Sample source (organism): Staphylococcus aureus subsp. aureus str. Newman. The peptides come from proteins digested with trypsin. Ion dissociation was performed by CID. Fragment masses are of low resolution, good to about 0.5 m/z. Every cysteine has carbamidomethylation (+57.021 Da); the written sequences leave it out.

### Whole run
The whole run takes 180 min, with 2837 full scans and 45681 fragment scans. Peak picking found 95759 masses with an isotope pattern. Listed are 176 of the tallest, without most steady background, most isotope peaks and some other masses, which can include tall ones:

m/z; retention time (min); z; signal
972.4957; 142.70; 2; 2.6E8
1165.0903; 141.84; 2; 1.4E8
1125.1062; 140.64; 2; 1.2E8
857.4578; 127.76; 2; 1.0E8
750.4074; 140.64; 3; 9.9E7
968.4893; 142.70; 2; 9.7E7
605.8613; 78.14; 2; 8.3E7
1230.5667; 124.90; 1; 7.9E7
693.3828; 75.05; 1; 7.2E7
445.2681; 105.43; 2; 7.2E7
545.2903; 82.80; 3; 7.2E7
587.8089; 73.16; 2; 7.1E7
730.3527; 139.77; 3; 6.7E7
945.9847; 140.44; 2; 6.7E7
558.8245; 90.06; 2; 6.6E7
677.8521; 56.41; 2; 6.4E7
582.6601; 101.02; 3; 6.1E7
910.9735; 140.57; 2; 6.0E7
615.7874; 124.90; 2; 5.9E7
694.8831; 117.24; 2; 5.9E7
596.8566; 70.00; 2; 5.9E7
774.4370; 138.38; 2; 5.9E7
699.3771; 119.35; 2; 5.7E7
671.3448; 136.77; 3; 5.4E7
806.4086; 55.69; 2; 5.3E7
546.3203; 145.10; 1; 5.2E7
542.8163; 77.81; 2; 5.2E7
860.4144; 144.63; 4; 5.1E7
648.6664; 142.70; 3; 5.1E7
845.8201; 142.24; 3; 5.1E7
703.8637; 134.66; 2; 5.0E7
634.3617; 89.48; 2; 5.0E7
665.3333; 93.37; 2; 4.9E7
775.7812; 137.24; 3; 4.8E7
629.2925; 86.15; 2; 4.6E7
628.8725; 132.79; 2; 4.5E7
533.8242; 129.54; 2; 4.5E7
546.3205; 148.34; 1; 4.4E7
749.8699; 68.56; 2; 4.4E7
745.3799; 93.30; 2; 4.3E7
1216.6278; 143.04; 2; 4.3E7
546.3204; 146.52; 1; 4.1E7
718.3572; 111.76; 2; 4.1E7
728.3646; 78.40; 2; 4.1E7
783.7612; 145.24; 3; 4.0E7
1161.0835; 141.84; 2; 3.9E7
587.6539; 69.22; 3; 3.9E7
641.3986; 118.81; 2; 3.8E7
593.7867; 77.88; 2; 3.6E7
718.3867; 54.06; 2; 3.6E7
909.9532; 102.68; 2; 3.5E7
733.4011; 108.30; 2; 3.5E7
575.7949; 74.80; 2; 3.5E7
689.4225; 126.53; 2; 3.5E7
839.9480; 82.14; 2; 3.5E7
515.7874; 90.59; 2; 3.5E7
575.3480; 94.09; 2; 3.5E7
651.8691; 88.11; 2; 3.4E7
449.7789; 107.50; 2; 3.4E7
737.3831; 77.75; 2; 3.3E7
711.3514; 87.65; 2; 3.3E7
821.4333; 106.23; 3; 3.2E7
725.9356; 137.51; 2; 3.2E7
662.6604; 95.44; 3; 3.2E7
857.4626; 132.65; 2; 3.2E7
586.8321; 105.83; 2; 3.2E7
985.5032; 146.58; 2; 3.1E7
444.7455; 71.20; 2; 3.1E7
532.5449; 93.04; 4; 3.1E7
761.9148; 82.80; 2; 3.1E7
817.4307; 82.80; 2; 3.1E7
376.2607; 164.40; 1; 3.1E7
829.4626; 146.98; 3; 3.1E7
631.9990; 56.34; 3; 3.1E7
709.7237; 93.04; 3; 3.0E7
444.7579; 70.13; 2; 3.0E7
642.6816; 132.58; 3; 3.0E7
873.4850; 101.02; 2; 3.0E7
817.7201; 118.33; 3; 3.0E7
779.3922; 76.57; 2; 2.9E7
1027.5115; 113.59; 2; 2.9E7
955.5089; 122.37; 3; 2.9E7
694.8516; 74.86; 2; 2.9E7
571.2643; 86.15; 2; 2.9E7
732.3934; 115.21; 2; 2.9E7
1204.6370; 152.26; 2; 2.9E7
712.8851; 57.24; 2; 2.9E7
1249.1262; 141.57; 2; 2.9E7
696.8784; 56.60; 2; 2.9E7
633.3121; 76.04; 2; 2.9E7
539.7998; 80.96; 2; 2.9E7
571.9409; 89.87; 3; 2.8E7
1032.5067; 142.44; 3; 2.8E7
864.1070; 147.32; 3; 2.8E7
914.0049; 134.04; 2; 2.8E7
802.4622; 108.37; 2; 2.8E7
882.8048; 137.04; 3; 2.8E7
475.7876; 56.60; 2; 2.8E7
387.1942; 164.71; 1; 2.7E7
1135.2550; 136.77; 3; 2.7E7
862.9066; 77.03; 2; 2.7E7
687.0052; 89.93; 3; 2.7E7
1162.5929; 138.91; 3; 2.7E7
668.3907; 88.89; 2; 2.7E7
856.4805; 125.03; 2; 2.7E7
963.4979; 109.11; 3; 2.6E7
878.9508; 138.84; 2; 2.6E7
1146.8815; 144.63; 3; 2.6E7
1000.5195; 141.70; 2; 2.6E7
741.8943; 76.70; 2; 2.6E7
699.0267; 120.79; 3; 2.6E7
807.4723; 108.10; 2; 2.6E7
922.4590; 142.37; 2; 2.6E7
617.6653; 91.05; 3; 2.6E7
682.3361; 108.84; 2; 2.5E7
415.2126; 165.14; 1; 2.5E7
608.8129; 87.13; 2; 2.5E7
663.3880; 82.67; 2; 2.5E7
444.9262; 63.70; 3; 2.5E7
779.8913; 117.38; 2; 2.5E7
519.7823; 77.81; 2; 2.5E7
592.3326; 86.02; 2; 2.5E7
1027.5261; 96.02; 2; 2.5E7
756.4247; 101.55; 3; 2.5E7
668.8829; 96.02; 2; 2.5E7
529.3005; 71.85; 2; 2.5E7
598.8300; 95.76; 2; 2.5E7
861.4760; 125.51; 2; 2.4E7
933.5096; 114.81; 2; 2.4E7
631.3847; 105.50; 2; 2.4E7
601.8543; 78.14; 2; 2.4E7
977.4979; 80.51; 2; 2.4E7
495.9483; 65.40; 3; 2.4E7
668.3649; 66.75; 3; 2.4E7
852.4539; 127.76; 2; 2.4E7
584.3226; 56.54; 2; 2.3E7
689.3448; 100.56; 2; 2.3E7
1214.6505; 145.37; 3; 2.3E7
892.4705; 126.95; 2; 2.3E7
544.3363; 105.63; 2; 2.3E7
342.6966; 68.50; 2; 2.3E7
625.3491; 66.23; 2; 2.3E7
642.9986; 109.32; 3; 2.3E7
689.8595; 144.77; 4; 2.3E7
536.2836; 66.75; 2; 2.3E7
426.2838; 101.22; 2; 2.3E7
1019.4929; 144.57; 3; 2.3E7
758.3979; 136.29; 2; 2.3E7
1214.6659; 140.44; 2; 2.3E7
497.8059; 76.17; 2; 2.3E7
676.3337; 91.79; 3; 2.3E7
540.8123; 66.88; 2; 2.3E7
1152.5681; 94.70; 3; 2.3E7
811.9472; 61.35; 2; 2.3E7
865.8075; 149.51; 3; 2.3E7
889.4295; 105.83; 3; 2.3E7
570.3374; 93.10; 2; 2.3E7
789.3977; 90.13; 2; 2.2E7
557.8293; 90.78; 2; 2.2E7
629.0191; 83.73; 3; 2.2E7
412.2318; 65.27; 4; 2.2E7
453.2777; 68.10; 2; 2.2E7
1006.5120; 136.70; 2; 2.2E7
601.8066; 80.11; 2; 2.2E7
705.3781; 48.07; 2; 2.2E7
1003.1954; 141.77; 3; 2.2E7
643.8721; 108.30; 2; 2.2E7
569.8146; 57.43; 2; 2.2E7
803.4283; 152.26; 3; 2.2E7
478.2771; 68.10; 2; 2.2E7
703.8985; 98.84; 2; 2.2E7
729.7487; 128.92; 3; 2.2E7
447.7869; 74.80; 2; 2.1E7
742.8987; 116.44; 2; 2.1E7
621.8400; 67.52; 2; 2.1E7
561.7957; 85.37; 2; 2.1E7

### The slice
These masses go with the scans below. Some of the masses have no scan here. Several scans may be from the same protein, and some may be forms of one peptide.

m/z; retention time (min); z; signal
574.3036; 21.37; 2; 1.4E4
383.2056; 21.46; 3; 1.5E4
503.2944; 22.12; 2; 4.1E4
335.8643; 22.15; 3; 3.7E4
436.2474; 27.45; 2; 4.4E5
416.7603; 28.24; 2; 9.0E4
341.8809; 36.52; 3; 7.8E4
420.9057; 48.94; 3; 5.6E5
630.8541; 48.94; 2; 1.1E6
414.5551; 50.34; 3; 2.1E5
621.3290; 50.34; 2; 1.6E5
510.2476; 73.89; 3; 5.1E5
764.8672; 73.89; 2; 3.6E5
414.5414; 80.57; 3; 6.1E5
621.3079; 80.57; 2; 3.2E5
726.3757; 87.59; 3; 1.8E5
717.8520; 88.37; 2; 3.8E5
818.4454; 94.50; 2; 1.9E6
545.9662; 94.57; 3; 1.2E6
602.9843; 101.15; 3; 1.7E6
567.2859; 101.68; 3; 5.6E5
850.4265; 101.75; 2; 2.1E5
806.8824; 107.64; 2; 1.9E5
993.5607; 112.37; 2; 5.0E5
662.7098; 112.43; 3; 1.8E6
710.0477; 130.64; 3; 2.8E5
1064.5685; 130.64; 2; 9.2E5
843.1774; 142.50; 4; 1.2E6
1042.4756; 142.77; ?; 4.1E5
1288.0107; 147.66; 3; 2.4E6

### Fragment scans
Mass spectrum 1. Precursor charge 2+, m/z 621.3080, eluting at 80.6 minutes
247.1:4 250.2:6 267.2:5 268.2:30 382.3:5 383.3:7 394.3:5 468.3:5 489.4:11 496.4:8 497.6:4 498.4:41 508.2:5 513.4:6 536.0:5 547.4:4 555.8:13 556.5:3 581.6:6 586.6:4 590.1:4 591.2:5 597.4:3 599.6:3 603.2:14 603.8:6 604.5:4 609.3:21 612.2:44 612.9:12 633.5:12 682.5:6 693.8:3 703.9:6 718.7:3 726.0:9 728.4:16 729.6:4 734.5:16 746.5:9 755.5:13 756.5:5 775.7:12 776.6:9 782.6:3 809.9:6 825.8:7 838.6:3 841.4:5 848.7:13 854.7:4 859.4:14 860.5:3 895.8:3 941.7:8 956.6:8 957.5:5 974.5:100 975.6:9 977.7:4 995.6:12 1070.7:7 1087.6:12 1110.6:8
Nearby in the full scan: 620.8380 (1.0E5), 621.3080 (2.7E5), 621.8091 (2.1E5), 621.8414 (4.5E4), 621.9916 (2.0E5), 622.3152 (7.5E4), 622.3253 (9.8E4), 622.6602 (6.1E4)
Marked peaks: 268.2 y2 +LK[+8.0142] | 383.3 y3 +D | 496.4 y4 +L | 633.5 y5 +H | 734.5 y6 +T | 848.7 y7 +N | 995.6 y8 +F | 498.4 y8 2+ | 1110.6 y9 +D | 555.8 y9 2+ | 247.1 b2 +MD | 394.3 b3 +F | 508.2 b4 +N | 609.3 b5 +T | 746.5 b6 +H | 859.4 b7 +L | 974.5 b8 +D | 1087.6 b9 +L | 489.4 y8-H2O 2+ | 728.4 b6-H2O | 841.4 b7-H2O | 612.2 parent-H2O 2+ | 860.5 b7 isotope | 975.6 b8 isotope
Candidates: {"MDFNTHLDLK[+8.0142]": 0.99}
Source protein: Uncharacterized protein (NWMN_0632, A0A0H3K7D8)

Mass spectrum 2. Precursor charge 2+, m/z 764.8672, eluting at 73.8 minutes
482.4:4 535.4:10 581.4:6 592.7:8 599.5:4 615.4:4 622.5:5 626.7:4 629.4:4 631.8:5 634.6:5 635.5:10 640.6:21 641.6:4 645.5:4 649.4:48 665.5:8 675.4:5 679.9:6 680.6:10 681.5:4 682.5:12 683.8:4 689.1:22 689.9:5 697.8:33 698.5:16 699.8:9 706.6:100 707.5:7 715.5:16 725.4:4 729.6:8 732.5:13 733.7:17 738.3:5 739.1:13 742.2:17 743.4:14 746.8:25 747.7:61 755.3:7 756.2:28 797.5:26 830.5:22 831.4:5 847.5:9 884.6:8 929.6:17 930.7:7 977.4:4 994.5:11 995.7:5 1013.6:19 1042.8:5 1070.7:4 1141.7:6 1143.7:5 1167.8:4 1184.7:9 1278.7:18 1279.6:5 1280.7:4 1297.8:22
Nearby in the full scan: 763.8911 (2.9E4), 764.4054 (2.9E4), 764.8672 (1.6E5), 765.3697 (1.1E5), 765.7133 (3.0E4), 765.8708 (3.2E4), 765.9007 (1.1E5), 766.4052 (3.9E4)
Marked peaks: 645.5 y6 | 732.5 y7 +S | 847.5 y8 +D | 994.5 y9 +F | 1141.7 y10 +F | 1278.7 y11 +H | 535.4 b4 | 682.5 b5 +F | 797.5 b6 +D | 884.6 b7 +S | 1013.6 b8 +E | 1070.7 b9 +G | 1184.7 b10 +N | 1297.8 b11 +L | 649.4 b11 2+ | 706.6 b12 2+ +N | 715.5 y7-NH3 | 830.5 y8-NH3 | 665.5 b5-NH3 | 756.2 parent-H2O 2+ | 831.4 y8-NH3 isotope
Candidates: {"NK[+8.0142]HFFDSEGNLNV": 0.99}
Source protein: Amidophosphoribosyltransferase (purF, P65831)

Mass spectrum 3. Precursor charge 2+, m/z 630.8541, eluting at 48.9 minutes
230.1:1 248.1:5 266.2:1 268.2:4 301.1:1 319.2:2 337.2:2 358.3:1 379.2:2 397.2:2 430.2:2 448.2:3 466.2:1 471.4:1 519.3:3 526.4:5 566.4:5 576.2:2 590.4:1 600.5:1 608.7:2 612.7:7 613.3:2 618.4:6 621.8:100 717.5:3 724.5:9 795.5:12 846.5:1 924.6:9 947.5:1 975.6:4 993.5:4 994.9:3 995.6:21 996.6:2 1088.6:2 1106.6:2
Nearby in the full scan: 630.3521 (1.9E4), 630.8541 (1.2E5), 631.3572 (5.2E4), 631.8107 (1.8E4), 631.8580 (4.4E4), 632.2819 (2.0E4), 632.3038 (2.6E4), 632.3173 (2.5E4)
Marked peaks: 268.2 y2 +IK[+8.0142] | 397.2 y3 +E | 526.4 y4 +E | 724.5 y6 +VV | 795.5 y7 +A | 924.6 y8 +E | 995.6 y9 +A | 566.4 y10 2+ +K[+8.0142] | 266.2 b2 +EK[+8.0142] | 993.5 b9 | 1106.6 b10 +I | 248.1 b2-H2O | 448.2 b4-H2O | 519.3 b5-H2O | 618.4 b6-H2O | 717.5 b7-H2O | 846.5 b8-H2O | 975.6 b9-H2O | 1088.6 b10-H2O | 621.8 parent-H2O 2+ | 996.6 y9 isotope
Candidates: {"EK[+8.0142]AEAVVEEIK[+8.0142]": 0.99}
Source protein: 3-oxoacyl-[acyl-carrier-protein] reductase FabG (fabG, P0A0H9)

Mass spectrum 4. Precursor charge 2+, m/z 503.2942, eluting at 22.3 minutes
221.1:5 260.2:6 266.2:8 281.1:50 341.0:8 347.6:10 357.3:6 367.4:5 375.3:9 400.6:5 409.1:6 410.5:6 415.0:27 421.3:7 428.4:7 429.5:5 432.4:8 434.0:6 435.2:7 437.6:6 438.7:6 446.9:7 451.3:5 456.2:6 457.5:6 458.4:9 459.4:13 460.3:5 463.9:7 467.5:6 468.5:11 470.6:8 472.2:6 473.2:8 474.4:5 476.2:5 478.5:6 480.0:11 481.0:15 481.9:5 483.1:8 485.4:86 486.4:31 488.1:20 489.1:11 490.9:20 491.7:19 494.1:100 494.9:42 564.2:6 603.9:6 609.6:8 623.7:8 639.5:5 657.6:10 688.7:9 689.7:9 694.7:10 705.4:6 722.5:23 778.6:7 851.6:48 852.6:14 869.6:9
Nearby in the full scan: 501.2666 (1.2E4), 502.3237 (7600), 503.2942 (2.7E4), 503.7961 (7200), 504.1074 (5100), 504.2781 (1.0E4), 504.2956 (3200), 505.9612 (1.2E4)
Marked peaks: 639.5 y5 | 367.4 b3 +SLR[+10.0083] | 609.6 b5 +QN | 722.5 b6 +L | 851.6 b7 +E | 266.2 y2-H2O | 705.4 b6-NH3 | 494.1 parent-H2O 2+ | 852.6 b7 isotope
Candidates: {"SLR[+10.0083]QNLEK[+8.0142]": 0.99}
Source protein: Amidophosphoribosyltransferase (purF, P65831)

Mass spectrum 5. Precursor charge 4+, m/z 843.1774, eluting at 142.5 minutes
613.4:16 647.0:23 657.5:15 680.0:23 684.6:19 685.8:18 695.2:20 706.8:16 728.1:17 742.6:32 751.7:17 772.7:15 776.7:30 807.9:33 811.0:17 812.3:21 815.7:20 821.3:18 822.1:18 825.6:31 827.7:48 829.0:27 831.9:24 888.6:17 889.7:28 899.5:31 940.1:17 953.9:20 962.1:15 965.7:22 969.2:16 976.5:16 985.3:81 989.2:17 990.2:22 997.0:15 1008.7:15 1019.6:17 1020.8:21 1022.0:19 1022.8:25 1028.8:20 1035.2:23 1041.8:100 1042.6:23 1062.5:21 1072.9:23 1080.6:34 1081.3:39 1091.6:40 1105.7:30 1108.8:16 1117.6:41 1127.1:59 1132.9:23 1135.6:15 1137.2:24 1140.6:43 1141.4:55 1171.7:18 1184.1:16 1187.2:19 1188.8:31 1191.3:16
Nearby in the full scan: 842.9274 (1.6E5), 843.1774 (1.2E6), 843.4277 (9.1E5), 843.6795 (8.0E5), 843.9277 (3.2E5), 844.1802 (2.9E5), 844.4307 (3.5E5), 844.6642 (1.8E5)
Marked peaks: 742.6 y6 | 889.7 y7 +F | 1188.8 y10 +ANN | 1091.6 b18 2+ | 1117.6 b9 or y9 | 1127.1 y19 2+ or b19 2+
Candidates: {"IK[+8.0142]DIYESMEEIADK[+8.0142]CQIVANNFETIIMK[+8.0142]": 0.99}
Source protein: Uncharacterized protein (NWMN_0632, A0A0H3K7D8)

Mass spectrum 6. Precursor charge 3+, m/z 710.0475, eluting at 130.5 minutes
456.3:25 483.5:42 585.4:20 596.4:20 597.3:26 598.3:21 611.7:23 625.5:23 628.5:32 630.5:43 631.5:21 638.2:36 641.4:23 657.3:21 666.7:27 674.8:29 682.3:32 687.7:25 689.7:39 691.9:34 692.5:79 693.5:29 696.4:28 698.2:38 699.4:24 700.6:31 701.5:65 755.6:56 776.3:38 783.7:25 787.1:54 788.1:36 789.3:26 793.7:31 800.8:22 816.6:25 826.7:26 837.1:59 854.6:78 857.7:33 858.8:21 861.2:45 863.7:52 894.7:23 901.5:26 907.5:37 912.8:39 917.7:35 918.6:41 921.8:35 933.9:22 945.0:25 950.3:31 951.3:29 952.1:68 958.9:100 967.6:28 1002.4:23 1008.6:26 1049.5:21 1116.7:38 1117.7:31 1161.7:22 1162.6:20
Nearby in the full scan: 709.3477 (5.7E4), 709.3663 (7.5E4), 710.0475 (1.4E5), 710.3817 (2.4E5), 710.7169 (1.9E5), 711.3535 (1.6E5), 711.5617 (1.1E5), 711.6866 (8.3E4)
Marked peaks: 456.3 y4 | 641.4 y6 +NA | 755.6 y7 +N | 854.6 y8 +V | 967.6 y9 +L | 691.9 y13 2+ | 793.7 y15 2+ +FG | 857.7 y16 2+ +Q | 1161.7 b11 | 638.2 b12 2+ +L | 687.7 b13 2+ +V | 837.1 b16 2+ +NNA | 1162.6 b11 isotope
Candidates: {"EVVSQFGSLDVLVNNAGITR[+10.0083]": 0.90}
Source protein: 3-oxoacyl-[acyl-carrier-protein] reductase FabG (fabG, P0A0H9)

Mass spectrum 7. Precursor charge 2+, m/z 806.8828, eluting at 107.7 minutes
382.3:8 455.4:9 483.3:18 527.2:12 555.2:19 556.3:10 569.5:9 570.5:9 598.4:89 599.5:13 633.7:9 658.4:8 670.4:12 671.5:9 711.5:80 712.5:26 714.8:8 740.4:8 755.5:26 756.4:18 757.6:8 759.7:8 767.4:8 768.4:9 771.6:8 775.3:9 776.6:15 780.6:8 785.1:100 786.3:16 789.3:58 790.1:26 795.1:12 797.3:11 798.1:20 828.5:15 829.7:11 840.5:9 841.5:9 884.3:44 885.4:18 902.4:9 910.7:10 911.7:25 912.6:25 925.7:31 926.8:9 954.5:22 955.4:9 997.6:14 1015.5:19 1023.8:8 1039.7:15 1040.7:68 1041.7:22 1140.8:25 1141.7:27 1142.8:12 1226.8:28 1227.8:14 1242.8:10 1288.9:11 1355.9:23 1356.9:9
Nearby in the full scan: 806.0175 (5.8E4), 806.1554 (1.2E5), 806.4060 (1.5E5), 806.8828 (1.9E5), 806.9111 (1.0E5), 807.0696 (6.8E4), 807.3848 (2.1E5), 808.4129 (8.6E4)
Marked peaks: 382.3 y3 +NLK[+8.0142] | 483.3 y4 +T | 598.4 y5 +D | 711.5 y6 +I | 925.7 y8 +DV | 1040.7 y9 +D | 1226.8 y10 +W | 1355.9 y11 +E | 902.4 b7 | 1015.5 b8 +I | 670.4 b5-H2O | 997.6 b8-H2O | 798.1 parent-H2O 2+ | 599.5 y5 isotope | 712.5 y6 isotope | 926.8 y8 isotope | 1041.7 y9 isotope | 1227.8 y10 isotope | 1356.9 y11 isotope
Candidates: {"EQEWDDVIDTNLK[+8.0142]": 0.99}
Source protein: 3-oxoacyl-[acyl-carrier-protein] reductase FabG (fabG, P0A0H9)

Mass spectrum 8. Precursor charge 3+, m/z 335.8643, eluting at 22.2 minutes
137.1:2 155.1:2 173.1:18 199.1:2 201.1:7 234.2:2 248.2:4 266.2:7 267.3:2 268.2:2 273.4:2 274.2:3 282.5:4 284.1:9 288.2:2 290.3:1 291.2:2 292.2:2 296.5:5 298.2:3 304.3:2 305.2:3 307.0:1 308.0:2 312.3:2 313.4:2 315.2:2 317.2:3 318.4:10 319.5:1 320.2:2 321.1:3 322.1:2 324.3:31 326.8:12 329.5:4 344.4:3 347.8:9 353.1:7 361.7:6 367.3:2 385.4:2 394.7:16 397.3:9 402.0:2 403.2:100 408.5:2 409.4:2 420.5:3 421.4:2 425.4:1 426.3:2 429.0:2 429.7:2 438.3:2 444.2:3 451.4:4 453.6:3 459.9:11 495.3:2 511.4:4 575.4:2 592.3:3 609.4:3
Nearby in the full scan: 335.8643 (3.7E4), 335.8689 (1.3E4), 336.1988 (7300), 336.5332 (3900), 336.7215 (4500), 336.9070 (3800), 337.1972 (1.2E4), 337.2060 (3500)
Marked peaks: 155.1 y1 +K[+8.0142] | 284.1 y2 +E | 397.3 y3 +L | 511.4 y4 +N | 320.2 y5 2+ +Q | 403.2 y6 2+ +R[+10.0083] | 459.9 y7 2+ +L | 201.1 b2 +SL | 609.4 b5 +R[+10.0083]QN | 266.2 y2-H2O | 173.1 a2
Candidates: {"SLR[+10.0083]QNLEK[+8.0142]": 0.99}
Source protein: Amidophosphoribosyltransferase (purF, P65831)

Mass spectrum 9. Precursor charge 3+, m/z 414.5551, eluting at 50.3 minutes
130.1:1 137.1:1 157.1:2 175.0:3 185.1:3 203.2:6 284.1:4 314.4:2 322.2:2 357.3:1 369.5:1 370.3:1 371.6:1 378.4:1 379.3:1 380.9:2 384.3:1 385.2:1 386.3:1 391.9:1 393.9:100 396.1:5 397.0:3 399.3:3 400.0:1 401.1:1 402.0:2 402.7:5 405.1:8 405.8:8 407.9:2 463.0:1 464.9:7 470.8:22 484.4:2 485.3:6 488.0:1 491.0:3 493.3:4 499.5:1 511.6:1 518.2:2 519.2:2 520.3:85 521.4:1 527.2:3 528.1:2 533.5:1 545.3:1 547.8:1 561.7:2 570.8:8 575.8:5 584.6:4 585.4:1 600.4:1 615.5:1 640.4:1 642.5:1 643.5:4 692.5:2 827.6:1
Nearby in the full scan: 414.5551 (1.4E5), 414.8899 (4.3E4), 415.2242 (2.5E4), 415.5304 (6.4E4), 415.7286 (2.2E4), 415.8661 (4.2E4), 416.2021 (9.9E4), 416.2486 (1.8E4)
Marked peaks: 485.3 y3 +YHR[+10.0083] | 470.8 y7 2+ | 314.4 y7 3+ | 520.3 y8 2+ +V | 570.8 y9 2+ +T | 203.2 b2 +TT | 284.1 b3-H2O | 175.0 a2
Candidates: {"TTVINEVYHR[+10.0083]": 0.99}
Source protein: Thymidylate kinase (tmk, P65248)

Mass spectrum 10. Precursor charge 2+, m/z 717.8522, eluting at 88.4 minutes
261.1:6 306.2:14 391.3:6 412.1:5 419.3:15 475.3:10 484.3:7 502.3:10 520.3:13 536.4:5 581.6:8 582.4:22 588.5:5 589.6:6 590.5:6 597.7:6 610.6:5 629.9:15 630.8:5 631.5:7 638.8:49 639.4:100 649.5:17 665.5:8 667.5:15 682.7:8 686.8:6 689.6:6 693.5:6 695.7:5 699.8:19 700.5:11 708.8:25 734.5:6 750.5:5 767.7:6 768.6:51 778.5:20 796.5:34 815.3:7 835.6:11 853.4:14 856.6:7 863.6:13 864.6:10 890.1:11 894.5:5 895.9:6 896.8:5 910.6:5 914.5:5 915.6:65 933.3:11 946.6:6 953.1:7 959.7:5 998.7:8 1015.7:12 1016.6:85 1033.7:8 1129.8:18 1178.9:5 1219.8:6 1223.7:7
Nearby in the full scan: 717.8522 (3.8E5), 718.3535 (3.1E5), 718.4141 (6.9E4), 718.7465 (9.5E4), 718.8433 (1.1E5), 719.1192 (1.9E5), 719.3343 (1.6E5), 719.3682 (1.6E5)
Marked peaks: 582.4 y6 | 639.4 y7 +G | 768.6 y8 +E | 915.6 y9 +F | 1016.6 y10 +T | 1129.8 y11 +I | 638.8 y12 2+ +F | 306.2 b3 +SAF | 419.3 b4 +I | 520.3 b5 +T | 667.5 b6 +F | 796.5 b7 +E | 853.4 b8 +G | 1223.7 b12 | 750.5 y8-H2O | 998.7 y10-H2O | 629.9 y12-H2O 2+ | 502.3 b5-H2O | 649.5 b6-H2O | 778.5 b7-H2O | 835.6 b8-H2O | 391.3 a4 | 708.8 parent-H2O 2+
Candidates: {"SAFITFEGPEGSGK[+8.0142]": 0.99}
Source protein: Thymidylate kinase (tmk, P65248)

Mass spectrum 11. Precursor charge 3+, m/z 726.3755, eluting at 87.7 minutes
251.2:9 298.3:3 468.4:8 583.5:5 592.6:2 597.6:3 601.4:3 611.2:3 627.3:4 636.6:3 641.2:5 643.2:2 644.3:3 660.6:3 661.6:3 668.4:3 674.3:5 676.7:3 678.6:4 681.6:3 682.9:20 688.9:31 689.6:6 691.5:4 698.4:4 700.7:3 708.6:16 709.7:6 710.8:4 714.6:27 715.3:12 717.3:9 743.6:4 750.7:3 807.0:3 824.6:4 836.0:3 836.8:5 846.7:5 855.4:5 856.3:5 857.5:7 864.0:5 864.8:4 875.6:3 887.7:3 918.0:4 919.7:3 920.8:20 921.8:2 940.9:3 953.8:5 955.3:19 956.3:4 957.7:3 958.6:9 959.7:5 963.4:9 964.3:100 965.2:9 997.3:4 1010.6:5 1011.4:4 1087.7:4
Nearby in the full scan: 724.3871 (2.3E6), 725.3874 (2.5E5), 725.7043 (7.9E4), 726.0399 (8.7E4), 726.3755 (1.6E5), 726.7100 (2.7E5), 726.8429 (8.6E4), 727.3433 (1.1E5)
Marked peaks: 298.3 y2 +LR[+10.0083] | 468.4 y4 +GI | 583.5 y5 +D | 743.6 y6 +C | 857.5 y7 +N | 958.6 y8 +T | 1087.7 y9 +E | 807.0 y13 2+ | 864.0 y14 2+ +N | 920.8 y15 2+ +I | 964.3 y16 2+ +S | 688.9 y17 3+ +H | 251.2 b2 +IH | 678.6 b6 | 997.3 b17 2+ | 955.3 y16-H2O 2+ | 959.7 y8 isotope
Candidates: {"IHSINIK[+8.0142]EFETNCDGILR[+10.0083]": 0.99}
Source protein: Uncharacterized protein (NWMN_0632, A0A0H3K7D8)

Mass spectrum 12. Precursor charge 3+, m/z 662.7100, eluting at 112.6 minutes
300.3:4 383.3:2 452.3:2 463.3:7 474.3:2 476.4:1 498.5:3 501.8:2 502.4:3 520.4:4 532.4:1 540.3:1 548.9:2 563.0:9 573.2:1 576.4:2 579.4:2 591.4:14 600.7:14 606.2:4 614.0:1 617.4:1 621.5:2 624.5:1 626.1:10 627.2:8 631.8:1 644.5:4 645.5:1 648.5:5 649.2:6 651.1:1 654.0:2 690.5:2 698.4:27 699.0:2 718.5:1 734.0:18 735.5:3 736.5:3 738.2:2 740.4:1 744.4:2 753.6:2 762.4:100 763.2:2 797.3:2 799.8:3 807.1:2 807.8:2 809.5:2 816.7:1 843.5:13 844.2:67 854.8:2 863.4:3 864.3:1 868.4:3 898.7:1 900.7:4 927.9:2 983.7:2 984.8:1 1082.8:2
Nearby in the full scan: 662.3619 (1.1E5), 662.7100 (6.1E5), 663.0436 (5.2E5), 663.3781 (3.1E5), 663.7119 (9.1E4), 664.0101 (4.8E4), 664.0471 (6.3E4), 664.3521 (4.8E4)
Marked peaks: 649.2 y12 2+ | 698.4 y13 2+ +V | 734.0 y14 2+ +A | 762.4 y15 2+ +G | 844.2 y16 2+ +Y | 900.7 y17 2+ +L | 300.3 b3 +DAL | 463.3 b4 +Y | 520.4 b5 +G | 591.4 b6 +A | 502.4 b5-H2O | 600.7 b12 2+ or y17 3+
Candidates: {"DALYGAVDPNAIR[+10.0083]PLVVGK[+8.0142]": 0.90}
Source protein: Amidophosphoribosyltransferase (purF, P65831)

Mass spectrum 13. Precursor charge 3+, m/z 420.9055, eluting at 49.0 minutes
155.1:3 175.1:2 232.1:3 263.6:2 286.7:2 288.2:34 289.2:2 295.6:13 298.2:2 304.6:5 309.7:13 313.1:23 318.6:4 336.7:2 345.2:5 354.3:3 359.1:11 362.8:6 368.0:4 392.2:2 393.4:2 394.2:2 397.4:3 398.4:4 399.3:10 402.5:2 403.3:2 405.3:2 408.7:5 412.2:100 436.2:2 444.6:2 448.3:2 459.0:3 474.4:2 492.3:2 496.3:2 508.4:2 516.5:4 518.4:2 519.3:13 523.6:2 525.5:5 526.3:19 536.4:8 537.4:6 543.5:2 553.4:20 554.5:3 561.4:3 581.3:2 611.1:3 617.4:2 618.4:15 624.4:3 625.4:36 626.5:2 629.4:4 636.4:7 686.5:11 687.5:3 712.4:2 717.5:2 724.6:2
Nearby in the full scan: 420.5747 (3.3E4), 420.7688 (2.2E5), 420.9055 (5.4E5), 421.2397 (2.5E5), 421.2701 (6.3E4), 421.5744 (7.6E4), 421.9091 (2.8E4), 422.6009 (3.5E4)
Marked peaks: 155.1 y1 +K[+8.0142] | 397.4 y3 +EI | 526.3 y4 +E | 625.4 y5 +V | 313.1 y5 2+ | 362.8 y6 2+ +V | 398.4 y7 2+ +A | 636.4 b6 | 508.4 y4-H2O | 519.3 b5-H2O | 618.4 b6-H2O | 309.7 b6-H2O 2+ | 359.1 b7-H2O 2+ | 626.5 y5 isotope
Candidates: {"EK[+8.0142]AEAVVEEIK[+8.0142]": 0.99}
Source protein: 3-oxoacyl-[acyl-carrier-protein] reductase FabG (fabG, P0A0H9)

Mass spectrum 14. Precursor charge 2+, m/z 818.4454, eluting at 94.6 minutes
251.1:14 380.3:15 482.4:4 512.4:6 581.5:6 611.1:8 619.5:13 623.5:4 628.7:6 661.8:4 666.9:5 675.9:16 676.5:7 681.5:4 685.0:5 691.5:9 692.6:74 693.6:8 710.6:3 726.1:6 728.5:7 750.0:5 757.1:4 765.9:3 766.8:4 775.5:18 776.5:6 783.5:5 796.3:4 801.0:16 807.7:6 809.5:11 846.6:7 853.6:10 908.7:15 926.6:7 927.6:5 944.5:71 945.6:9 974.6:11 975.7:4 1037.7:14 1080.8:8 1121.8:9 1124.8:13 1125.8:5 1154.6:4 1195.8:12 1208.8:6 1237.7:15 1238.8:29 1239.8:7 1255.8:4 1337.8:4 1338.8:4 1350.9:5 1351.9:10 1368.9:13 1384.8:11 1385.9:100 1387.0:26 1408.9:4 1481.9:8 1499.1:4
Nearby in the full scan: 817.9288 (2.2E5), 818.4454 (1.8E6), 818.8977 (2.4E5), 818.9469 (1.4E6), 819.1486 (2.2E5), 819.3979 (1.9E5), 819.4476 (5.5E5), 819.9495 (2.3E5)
Marked peaks: 482.4 y4 | 692.6 y6 +PI | 807.7 y7 +D | 908.7 y8 +T | 1037.7 y9 +E | 1124.8 y10 +S | 1238.8 y11 +N | 1385.9 y12 +F | 1499.1 y13 +I | 750.0 y13 2+ | 251.1 b2 +HI | 512.4 b4 +FN | 728.5 b6 +SE | 944.5 b8 +TD | 1154.6 b10 +PI | 1255.8 b11 +T | 380.3 b3-H2O | 581.5 b5-H2O | 710.6 b6-H2O | 926.6 b8-H2O | 1237.7 b11-H2O | 1350.9 b12-H2O | 1368.9 b12 or y12-NH3 | 809.5 parent-H2O 2+ | 945.6 b8 isotope | 1125.8 y10 isotope | 1239.8 y11 isotope | 1387.0 y12 isotope
Candidates: {"HIFNSETDPITLIK[+8.0142]": 0.99}
Source protein: Uncharacterized protein (NWMN_0632, A0A0H3K7D8)

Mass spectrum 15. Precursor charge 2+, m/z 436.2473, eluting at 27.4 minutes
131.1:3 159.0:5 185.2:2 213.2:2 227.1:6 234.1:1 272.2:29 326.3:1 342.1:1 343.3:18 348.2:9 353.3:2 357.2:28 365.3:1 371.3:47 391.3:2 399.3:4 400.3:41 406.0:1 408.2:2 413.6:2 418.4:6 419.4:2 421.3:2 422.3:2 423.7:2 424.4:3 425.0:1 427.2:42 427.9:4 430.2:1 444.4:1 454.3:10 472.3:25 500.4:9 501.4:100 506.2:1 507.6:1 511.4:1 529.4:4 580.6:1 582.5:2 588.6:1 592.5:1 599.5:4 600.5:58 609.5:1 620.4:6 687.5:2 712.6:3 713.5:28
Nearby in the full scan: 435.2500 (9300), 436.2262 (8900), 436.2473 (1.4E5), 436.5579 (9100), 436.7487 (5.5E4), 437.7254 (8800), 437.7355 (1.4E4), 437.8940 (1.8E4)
Marked peaks: 343.3 y3 +ASR[+10.0083] | 400.3 y4 +G | 501.4 y5 +T | 600.5 y6 +V | 713.5 y7 +L | 357.2 y7 2+ | 159.0 b2 +SA | 371.3 b4 +LV | 472.3 b5 +T | 529.4 b6 +G | 348.2 y7-H2O 2+ | 353.3 b4-H2O | 454.3 b5-H2O | 131.1 a2 | 272.2 y2 or b3 | 427.2 parent-H2O 2+
Candidates: {"SALVTGASR[+10.0083]": 0.99}
Source protein: 3-oxoacyl-[acyl-carrier-protein] reductase FabG (fabG, P0A0H9)

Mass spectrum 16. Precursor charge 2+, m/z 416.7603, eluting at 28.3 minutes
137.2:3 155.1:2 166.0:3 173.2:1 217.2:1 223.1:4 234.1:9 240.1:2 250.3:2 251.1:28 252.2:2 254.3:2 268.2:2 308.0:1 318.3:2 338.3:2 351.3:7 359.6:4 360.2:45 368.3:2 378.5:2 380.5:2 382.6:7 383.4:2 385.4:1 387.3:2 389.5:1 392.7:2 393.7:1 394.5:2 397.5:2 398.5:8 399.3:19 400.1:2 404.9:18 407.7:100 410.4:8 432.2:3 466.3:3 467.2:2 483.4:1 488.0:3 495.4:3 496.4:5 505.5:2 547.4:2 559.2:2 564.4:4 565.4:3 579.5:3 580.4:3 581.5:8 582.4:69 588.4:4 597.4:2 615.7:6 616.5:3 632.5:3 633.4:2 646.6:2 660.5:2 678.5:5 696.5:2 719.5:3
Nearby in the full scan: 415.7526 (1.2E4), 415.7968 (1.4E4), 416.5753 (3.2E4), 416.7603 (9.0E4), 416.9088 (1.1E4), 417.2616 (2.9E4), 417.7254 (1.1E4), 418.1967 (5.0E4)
Marked peaks: 155.1 y1 +K[+8.0142] | 495.4 y4 +INI | 582.4 y5 +S | 719.5 y6 +H | 360.2 y6 2+ | 251.1 b2 +IH | 678.5 b6 | 137.2 y1-H2O | 564.4 y5-H2O | 234.1 b2-NH3 | 223.1 a2 | 407.7 parent-H2O 2+
Candidates: {"IHSINIK[+8.0142]": 0.99}
Source protein: Uncharacterized protein (NWMN_0632, A0A0H3K7D8)

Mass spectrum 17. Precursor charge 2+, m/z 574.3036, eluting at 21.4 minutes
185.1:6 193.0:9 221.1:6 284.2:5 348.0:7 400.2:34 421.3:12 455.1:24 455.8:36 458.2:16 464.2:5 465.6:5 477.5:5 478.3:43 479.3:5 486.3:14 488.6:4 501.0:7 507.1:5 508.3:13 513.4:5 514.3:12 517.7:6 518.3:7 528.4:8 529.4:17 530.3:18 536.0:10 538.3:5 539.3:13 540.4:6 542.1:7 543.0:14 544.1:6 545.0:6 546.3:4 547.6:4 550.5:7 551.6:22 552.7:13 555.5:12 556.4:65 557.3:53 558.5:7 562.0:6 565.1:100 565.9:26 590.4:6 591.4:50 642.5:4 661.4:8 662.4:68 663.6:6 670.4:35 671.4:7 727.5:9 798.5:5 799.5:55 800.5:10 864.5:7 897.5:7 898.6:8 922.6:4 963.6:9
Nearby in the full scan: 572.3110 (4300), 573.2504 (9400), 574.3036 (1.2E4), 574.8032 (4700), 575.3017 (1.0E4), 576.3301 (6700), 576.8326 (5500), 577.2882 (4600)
Marked peaks: 185.1 y1 +R[+10.0083] | 284.2 y2 +V | 421.3 y3 +H | 478.3 y4 +G | 591.4 y5 +I | 662.4 y6 +A | 799.5 y7 +H | 400.2 y7 2+ | 221.1 b2 +GY | 486.3 b4 +QH | 670.4 b6 +AI | 727.5 b7 +G | 864.5 b8 +H | 963.6 b9 +V | 539.3 b5-H2O | 193.0 a2 | 458.2 a4 | 565.1 parent-H2O 2+ | 479.3 y4 isotope | 663.6 y6 isotope | 671.4 b6 isotope | 800.5 y7 isotope
Candidates: {"GYQHAIGHVR[+10.0083]": 0.99}
Source protein: Amidophosphoribosyltransferase (purF, P65831)

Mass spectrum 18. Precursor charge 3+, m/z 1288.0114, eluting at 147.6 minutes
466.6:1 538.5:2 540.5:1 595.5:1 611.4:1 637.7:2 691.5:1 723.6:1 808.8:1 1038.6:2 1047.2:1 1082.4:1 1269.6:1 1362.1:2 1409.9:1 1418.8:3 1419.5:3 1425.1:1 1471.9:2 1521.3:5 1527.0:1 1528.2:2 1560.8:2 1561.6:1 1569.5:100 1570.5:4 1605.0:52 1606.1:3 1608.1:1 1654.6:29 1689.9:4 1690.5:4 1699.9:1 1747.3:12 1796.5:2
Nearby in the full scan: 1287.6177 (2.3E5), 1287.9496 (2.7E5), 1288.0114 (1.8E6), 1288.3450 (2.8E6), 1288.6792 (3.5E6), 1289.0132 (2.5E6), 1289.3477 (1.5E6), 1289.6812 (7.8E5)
Marked peaks: none
Candidates: none found

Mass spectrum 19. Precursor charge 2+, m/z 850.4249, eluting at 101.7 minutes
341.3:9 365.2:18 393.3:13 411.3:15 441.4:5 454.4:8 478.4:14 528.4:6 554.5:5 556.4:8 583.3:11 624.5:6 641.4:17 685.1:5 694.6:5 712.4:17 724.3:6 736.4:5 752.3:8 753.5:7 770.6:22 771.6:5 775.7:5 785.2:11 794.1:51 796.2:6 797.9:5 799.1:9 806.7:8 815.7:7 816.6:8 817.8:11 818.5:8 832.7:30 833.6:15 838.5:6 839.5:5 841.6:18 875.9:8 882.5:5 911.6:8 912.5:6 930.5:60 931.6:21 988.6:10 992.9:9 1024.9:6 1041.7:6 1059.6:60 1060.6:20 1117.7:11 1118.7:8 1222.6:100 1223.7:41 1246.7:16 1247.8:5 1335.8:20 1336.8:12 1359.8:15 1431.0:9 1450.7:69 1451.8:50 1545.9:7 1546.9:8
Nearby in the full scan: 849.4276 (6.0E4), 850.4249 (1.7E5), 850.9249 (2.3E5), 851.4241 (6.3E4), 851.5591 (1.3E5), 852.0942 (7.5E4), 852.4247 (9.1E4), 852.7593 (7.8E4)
Marked peaks: 341.3 y3 +ADK[+8.0142] | 454.4 y4 +I | 583.3 y5 +E | 712.4 y6 +E | 930.5 y8 +SM | 1059.6 y9 +E | 1222.6 y10 +Y | 1335.8 y11 +I | 1450.7 y12 +D | 794.1 y13 2+ +K[+8.0142] | 365.2 b3 +IK[+8.0142]D | 478.4 b4 +I | 641.4 b5 +Y | 770.6 b6 +E | 988.6 b8 +SM | 1117.7 b9 +E | 1246.7 b10 +E | 1359.8 b11 +I | 1545.9 b13 +AD | 1041.7 y9-H2O | 785.2 y13-H2O 2+ | 624.5 b5-NH3 | 841.6 parent-H2O 2+ | 771.6 b6 isotope | 931.6 y8 isotope | 1060.6 y9 isotope | 1118.7 b9 isotope | 1223.7 y10 isotope | 1247.8 b10 isotope | 1336.8 y11 isotope | 1451.8 y12 isotope | 1546.9 b13 isotope
Candidates: {"IK[+8.0142]DIYESMEEIADK[+8.0142]": 0.99}
Source protein: Uncharacterized protein (NWMN_0632, A0A0H3K7D8)

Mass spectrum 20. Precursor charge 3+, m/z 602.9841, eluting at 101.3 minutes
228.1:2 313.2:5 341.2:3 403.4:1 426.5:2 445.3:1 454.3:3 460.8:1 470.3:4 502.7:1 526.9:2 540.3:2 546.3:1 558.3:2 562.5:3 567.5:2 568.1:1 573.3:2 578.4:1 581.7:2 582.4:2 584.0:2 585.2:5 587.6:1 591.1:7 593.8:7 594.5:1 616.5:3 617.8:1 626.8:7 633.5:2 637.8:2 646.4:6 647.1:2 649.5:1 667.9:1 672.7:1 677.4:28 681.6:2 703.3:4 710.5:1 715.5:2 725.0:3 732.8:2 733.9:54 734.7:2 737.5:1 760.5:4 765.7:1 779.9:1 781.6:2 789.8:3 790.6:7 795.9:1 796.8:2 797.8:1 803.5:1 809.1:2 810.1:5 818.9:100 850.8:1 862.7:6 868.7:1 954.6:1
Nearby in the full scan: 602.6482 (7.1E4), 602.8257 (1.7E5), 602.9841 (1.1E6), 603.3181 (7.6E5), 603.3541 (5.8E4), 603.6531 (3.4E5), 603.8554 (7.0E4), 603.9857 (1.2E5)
Marked peaks: 573.3 y4 | 470.3 y7 2+ +K[+8.0142]DD | 562.5 y9 2+ +AI | 626.8 y10 2+ +E | 677.4 y11 2+ +T | 733.9 y12 2+ +L | 790.6 y13 2+ +L | 818.9 y14 2+ +G | 341.2 b4 | 454.3 b5 +L
Candidates: {"GLGLLTEAIK[+8.0142]DDQMER[+10.0083]": 0.99}
Source protein: a variant or close relative of Amidophosphoribosyltransferase (purF, P65831)

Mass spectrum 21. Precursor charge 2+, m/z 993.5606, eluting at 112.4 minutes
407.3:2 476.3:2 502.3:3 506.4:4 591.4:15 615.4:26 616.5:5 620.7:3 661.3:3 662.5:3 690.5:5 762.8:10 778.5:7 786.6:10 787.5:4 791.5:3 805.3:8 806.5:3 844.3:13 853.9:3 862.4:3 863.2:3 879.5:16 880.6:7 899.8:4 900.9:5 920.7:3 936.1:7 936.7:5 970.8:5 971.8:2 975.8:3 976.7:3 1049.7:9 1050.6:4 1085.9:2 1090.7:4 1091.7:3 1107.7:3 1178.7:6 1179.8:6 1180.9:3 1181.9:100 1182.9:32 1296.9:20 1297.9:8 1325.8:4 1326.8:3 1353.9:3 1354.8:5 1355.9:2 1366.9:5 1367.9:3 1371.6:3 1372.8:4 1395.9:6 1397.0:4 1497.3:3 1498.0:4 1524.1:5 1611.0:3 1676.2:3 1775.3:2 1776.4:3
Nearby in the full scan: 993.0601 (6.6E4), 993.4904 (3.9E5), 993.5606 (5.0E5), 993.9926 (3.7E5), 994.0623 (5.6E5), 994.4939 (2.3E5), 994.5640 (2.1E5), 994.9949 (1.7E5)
The same neutral mass as scan 12, in a different charge state and at about the same time. The peaks in common include scan 12's b6, y15 2+ and y16 2+.
Marked peaks: 620.7 y6 | 786.6 y7 +R[+10.0083] | 899.8 y8 +I | 970.8 y9 +A | 1181.9 y11 +PN | 1296.9 y12 +D | 1395.9 y13 +V | 1524.1 y15 +GA | 762.8 y15 2+ | 844.3 y16 2+ +Y | 591.4 b6 | 690.5 b7 +V | 1366.9 b13 | 506.4 y5-NH3 | 502.3 b5-H2O | 662.5 a7 | 971.8 y9 isotope | 1182.9 y11 isotope | 1297.9 y12 isotope | 1367.9 b13 isotope | 1397.0 y13 isotope
Candidates: {"DALYGAVDPNAIR[+10.0083]PLVVGK[+8.0142]": 0.99}
Source protein: Amidophosphoribosyltransferase (purF, P65831)

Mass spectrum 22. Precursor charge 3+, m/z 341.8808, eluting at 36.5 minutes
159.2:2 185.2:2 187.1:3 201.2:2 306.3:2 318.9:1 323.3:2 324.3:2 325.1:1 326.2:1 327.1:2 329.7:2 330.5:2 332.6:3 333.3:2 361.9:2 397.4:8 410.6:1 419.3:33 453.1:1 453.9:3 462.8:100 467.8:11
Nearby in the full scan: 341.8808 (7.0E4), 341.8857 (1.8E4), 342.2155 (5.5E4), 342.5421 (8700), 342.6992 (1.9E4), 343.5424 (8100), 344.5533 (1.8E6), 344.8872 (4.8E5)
Marked peaks: none
Candidates: no confident match

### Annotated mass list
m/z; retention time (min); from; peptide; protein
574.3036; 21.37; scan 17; GYQHAIGHVR[+10.0083]; purF
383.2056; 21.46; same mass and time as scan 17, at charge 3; GYQHAIGHVR[+10.0083]; purF
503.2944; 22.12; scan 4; SLR[+10.0083]QNLEK[+8.0142]; purF
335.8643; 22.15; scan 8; SLR[+10.0083]QNLEK[+8.0142]; purF
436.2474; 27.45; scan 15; SALVTGASR[+10.0083]; fabG
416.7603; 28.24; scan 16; IHSINIK[+8.0142]; Uncharacterized protein (A0A0H3K7D8)
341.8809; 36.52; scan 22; unassigned; -
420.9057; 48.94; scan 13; EK[+8.0142]AEAVVEEIK[+8.0142]; fabG
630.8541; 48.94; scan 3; EK[+8.0142]AEAVVEEIK[+8.0142]; fabG
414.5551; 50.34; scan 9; TTVINEVYHR[+10.0083]; tmk
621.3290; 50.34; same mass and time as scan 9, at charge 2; TTVINEVYHR[+10.0083]; tmk
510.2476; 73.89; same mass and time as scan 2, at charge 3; NK[+8.0142]HFFDSEGNLNV; purF
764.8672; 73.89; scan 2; NK[+8.0142]HFFDSEGNLNV; purF
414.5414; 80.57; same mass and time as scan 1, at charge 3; MDFNTHLDLK[+8.0142]; Uncharacterized protein (A0A0H3K7D8)
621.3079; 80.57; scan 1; MDFNTHLDLK[+8.0142]; Uncharacterized protein (A0A0H3K7D8)
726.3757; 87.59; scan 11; IHSINIK[+8.0142]EFETNCDGILR[+10.0083]; Uncharacterized protein (A0A0H3K7D8)
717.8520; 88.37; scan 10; SAFITFEGPEGSGK[+8.0142]; tmk
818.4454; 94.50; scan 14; HIFNSETDPITLIK[+8.0142]; Uncharacterized protein (A0A0H3K7D8)
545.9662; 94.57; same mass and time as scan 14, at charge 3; HIFNSETDPITLIK[+8.0142]; Uncharacterized protein (A0A0H3K7D8)
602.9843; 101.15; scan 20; GLGLLTEAIK[+8.0142]DDQMER[+10.0083]; a variant or close relative of purF
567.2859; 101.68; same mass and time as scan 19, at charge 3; IK[+8.0142]DIYESMEEIADK[+8.0142]; Uncharacterized protein (A0A0H3K7D8)
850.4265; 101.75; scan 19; IK[+8.0142]DIYESMEEIADK[+8.0142]; Uncharacterized protein (A0A0H3K7D8)
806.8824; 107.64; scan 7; EQEWDDVIDTNLK[+8.0142]; fabG
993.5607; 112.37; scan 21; DALYGAVDPNAIR[+10.0083]PLVVGK[+8.0142]; purF
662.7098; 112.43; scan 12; DALYGAVDPNAIR[+10.0083]PLVVGK[+8.0142]; purF
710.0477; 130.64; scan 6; EVVSQFGSLDVLVNNAGITR[+10.0083]; fabG
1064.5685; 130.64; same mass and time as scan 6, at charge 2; EVVSQFGSLDVLVNNAGITR[+10.0083]; fabG
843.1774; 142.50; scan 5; IK[+8.0142]DIYESMEEIADK[+8.0142]CQIVANNFETIIMK[+8.0142]; Uncharacterized protein (A0A0H3K7D8)
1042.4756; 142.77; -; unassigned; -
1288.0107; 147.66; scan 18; unassigned; -

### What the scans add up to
- Scans 1, 5, 11, 14, 16 and 19: 6 peptides of Uncharacterized protein (NWMN_0632, A0A0H3K7D8). These scans cover residues 30-39, 140-157 and 162-203 of its 205 residues.
- Scans 2, 4, 8, 12, 17, 20 and 21: 5 peptides of Amidophosphoribosyltransferase (purF, P65831) or of its close relatives.
- Scans 3, 6, 7, 13 and 15: 4 peptides of 3-oxoacyl-[acyl-carrier-protein] reductase FabG (fabG, P0A0H9). These scans cover residues 6-14, 40-50, 75-94 and 103-115 of its 246 residues.
- Scans 9 and 10: 2 peptides of Thymidylate kinase (tmk, P65248). These scans cover residues 2-25 of its 205 residues.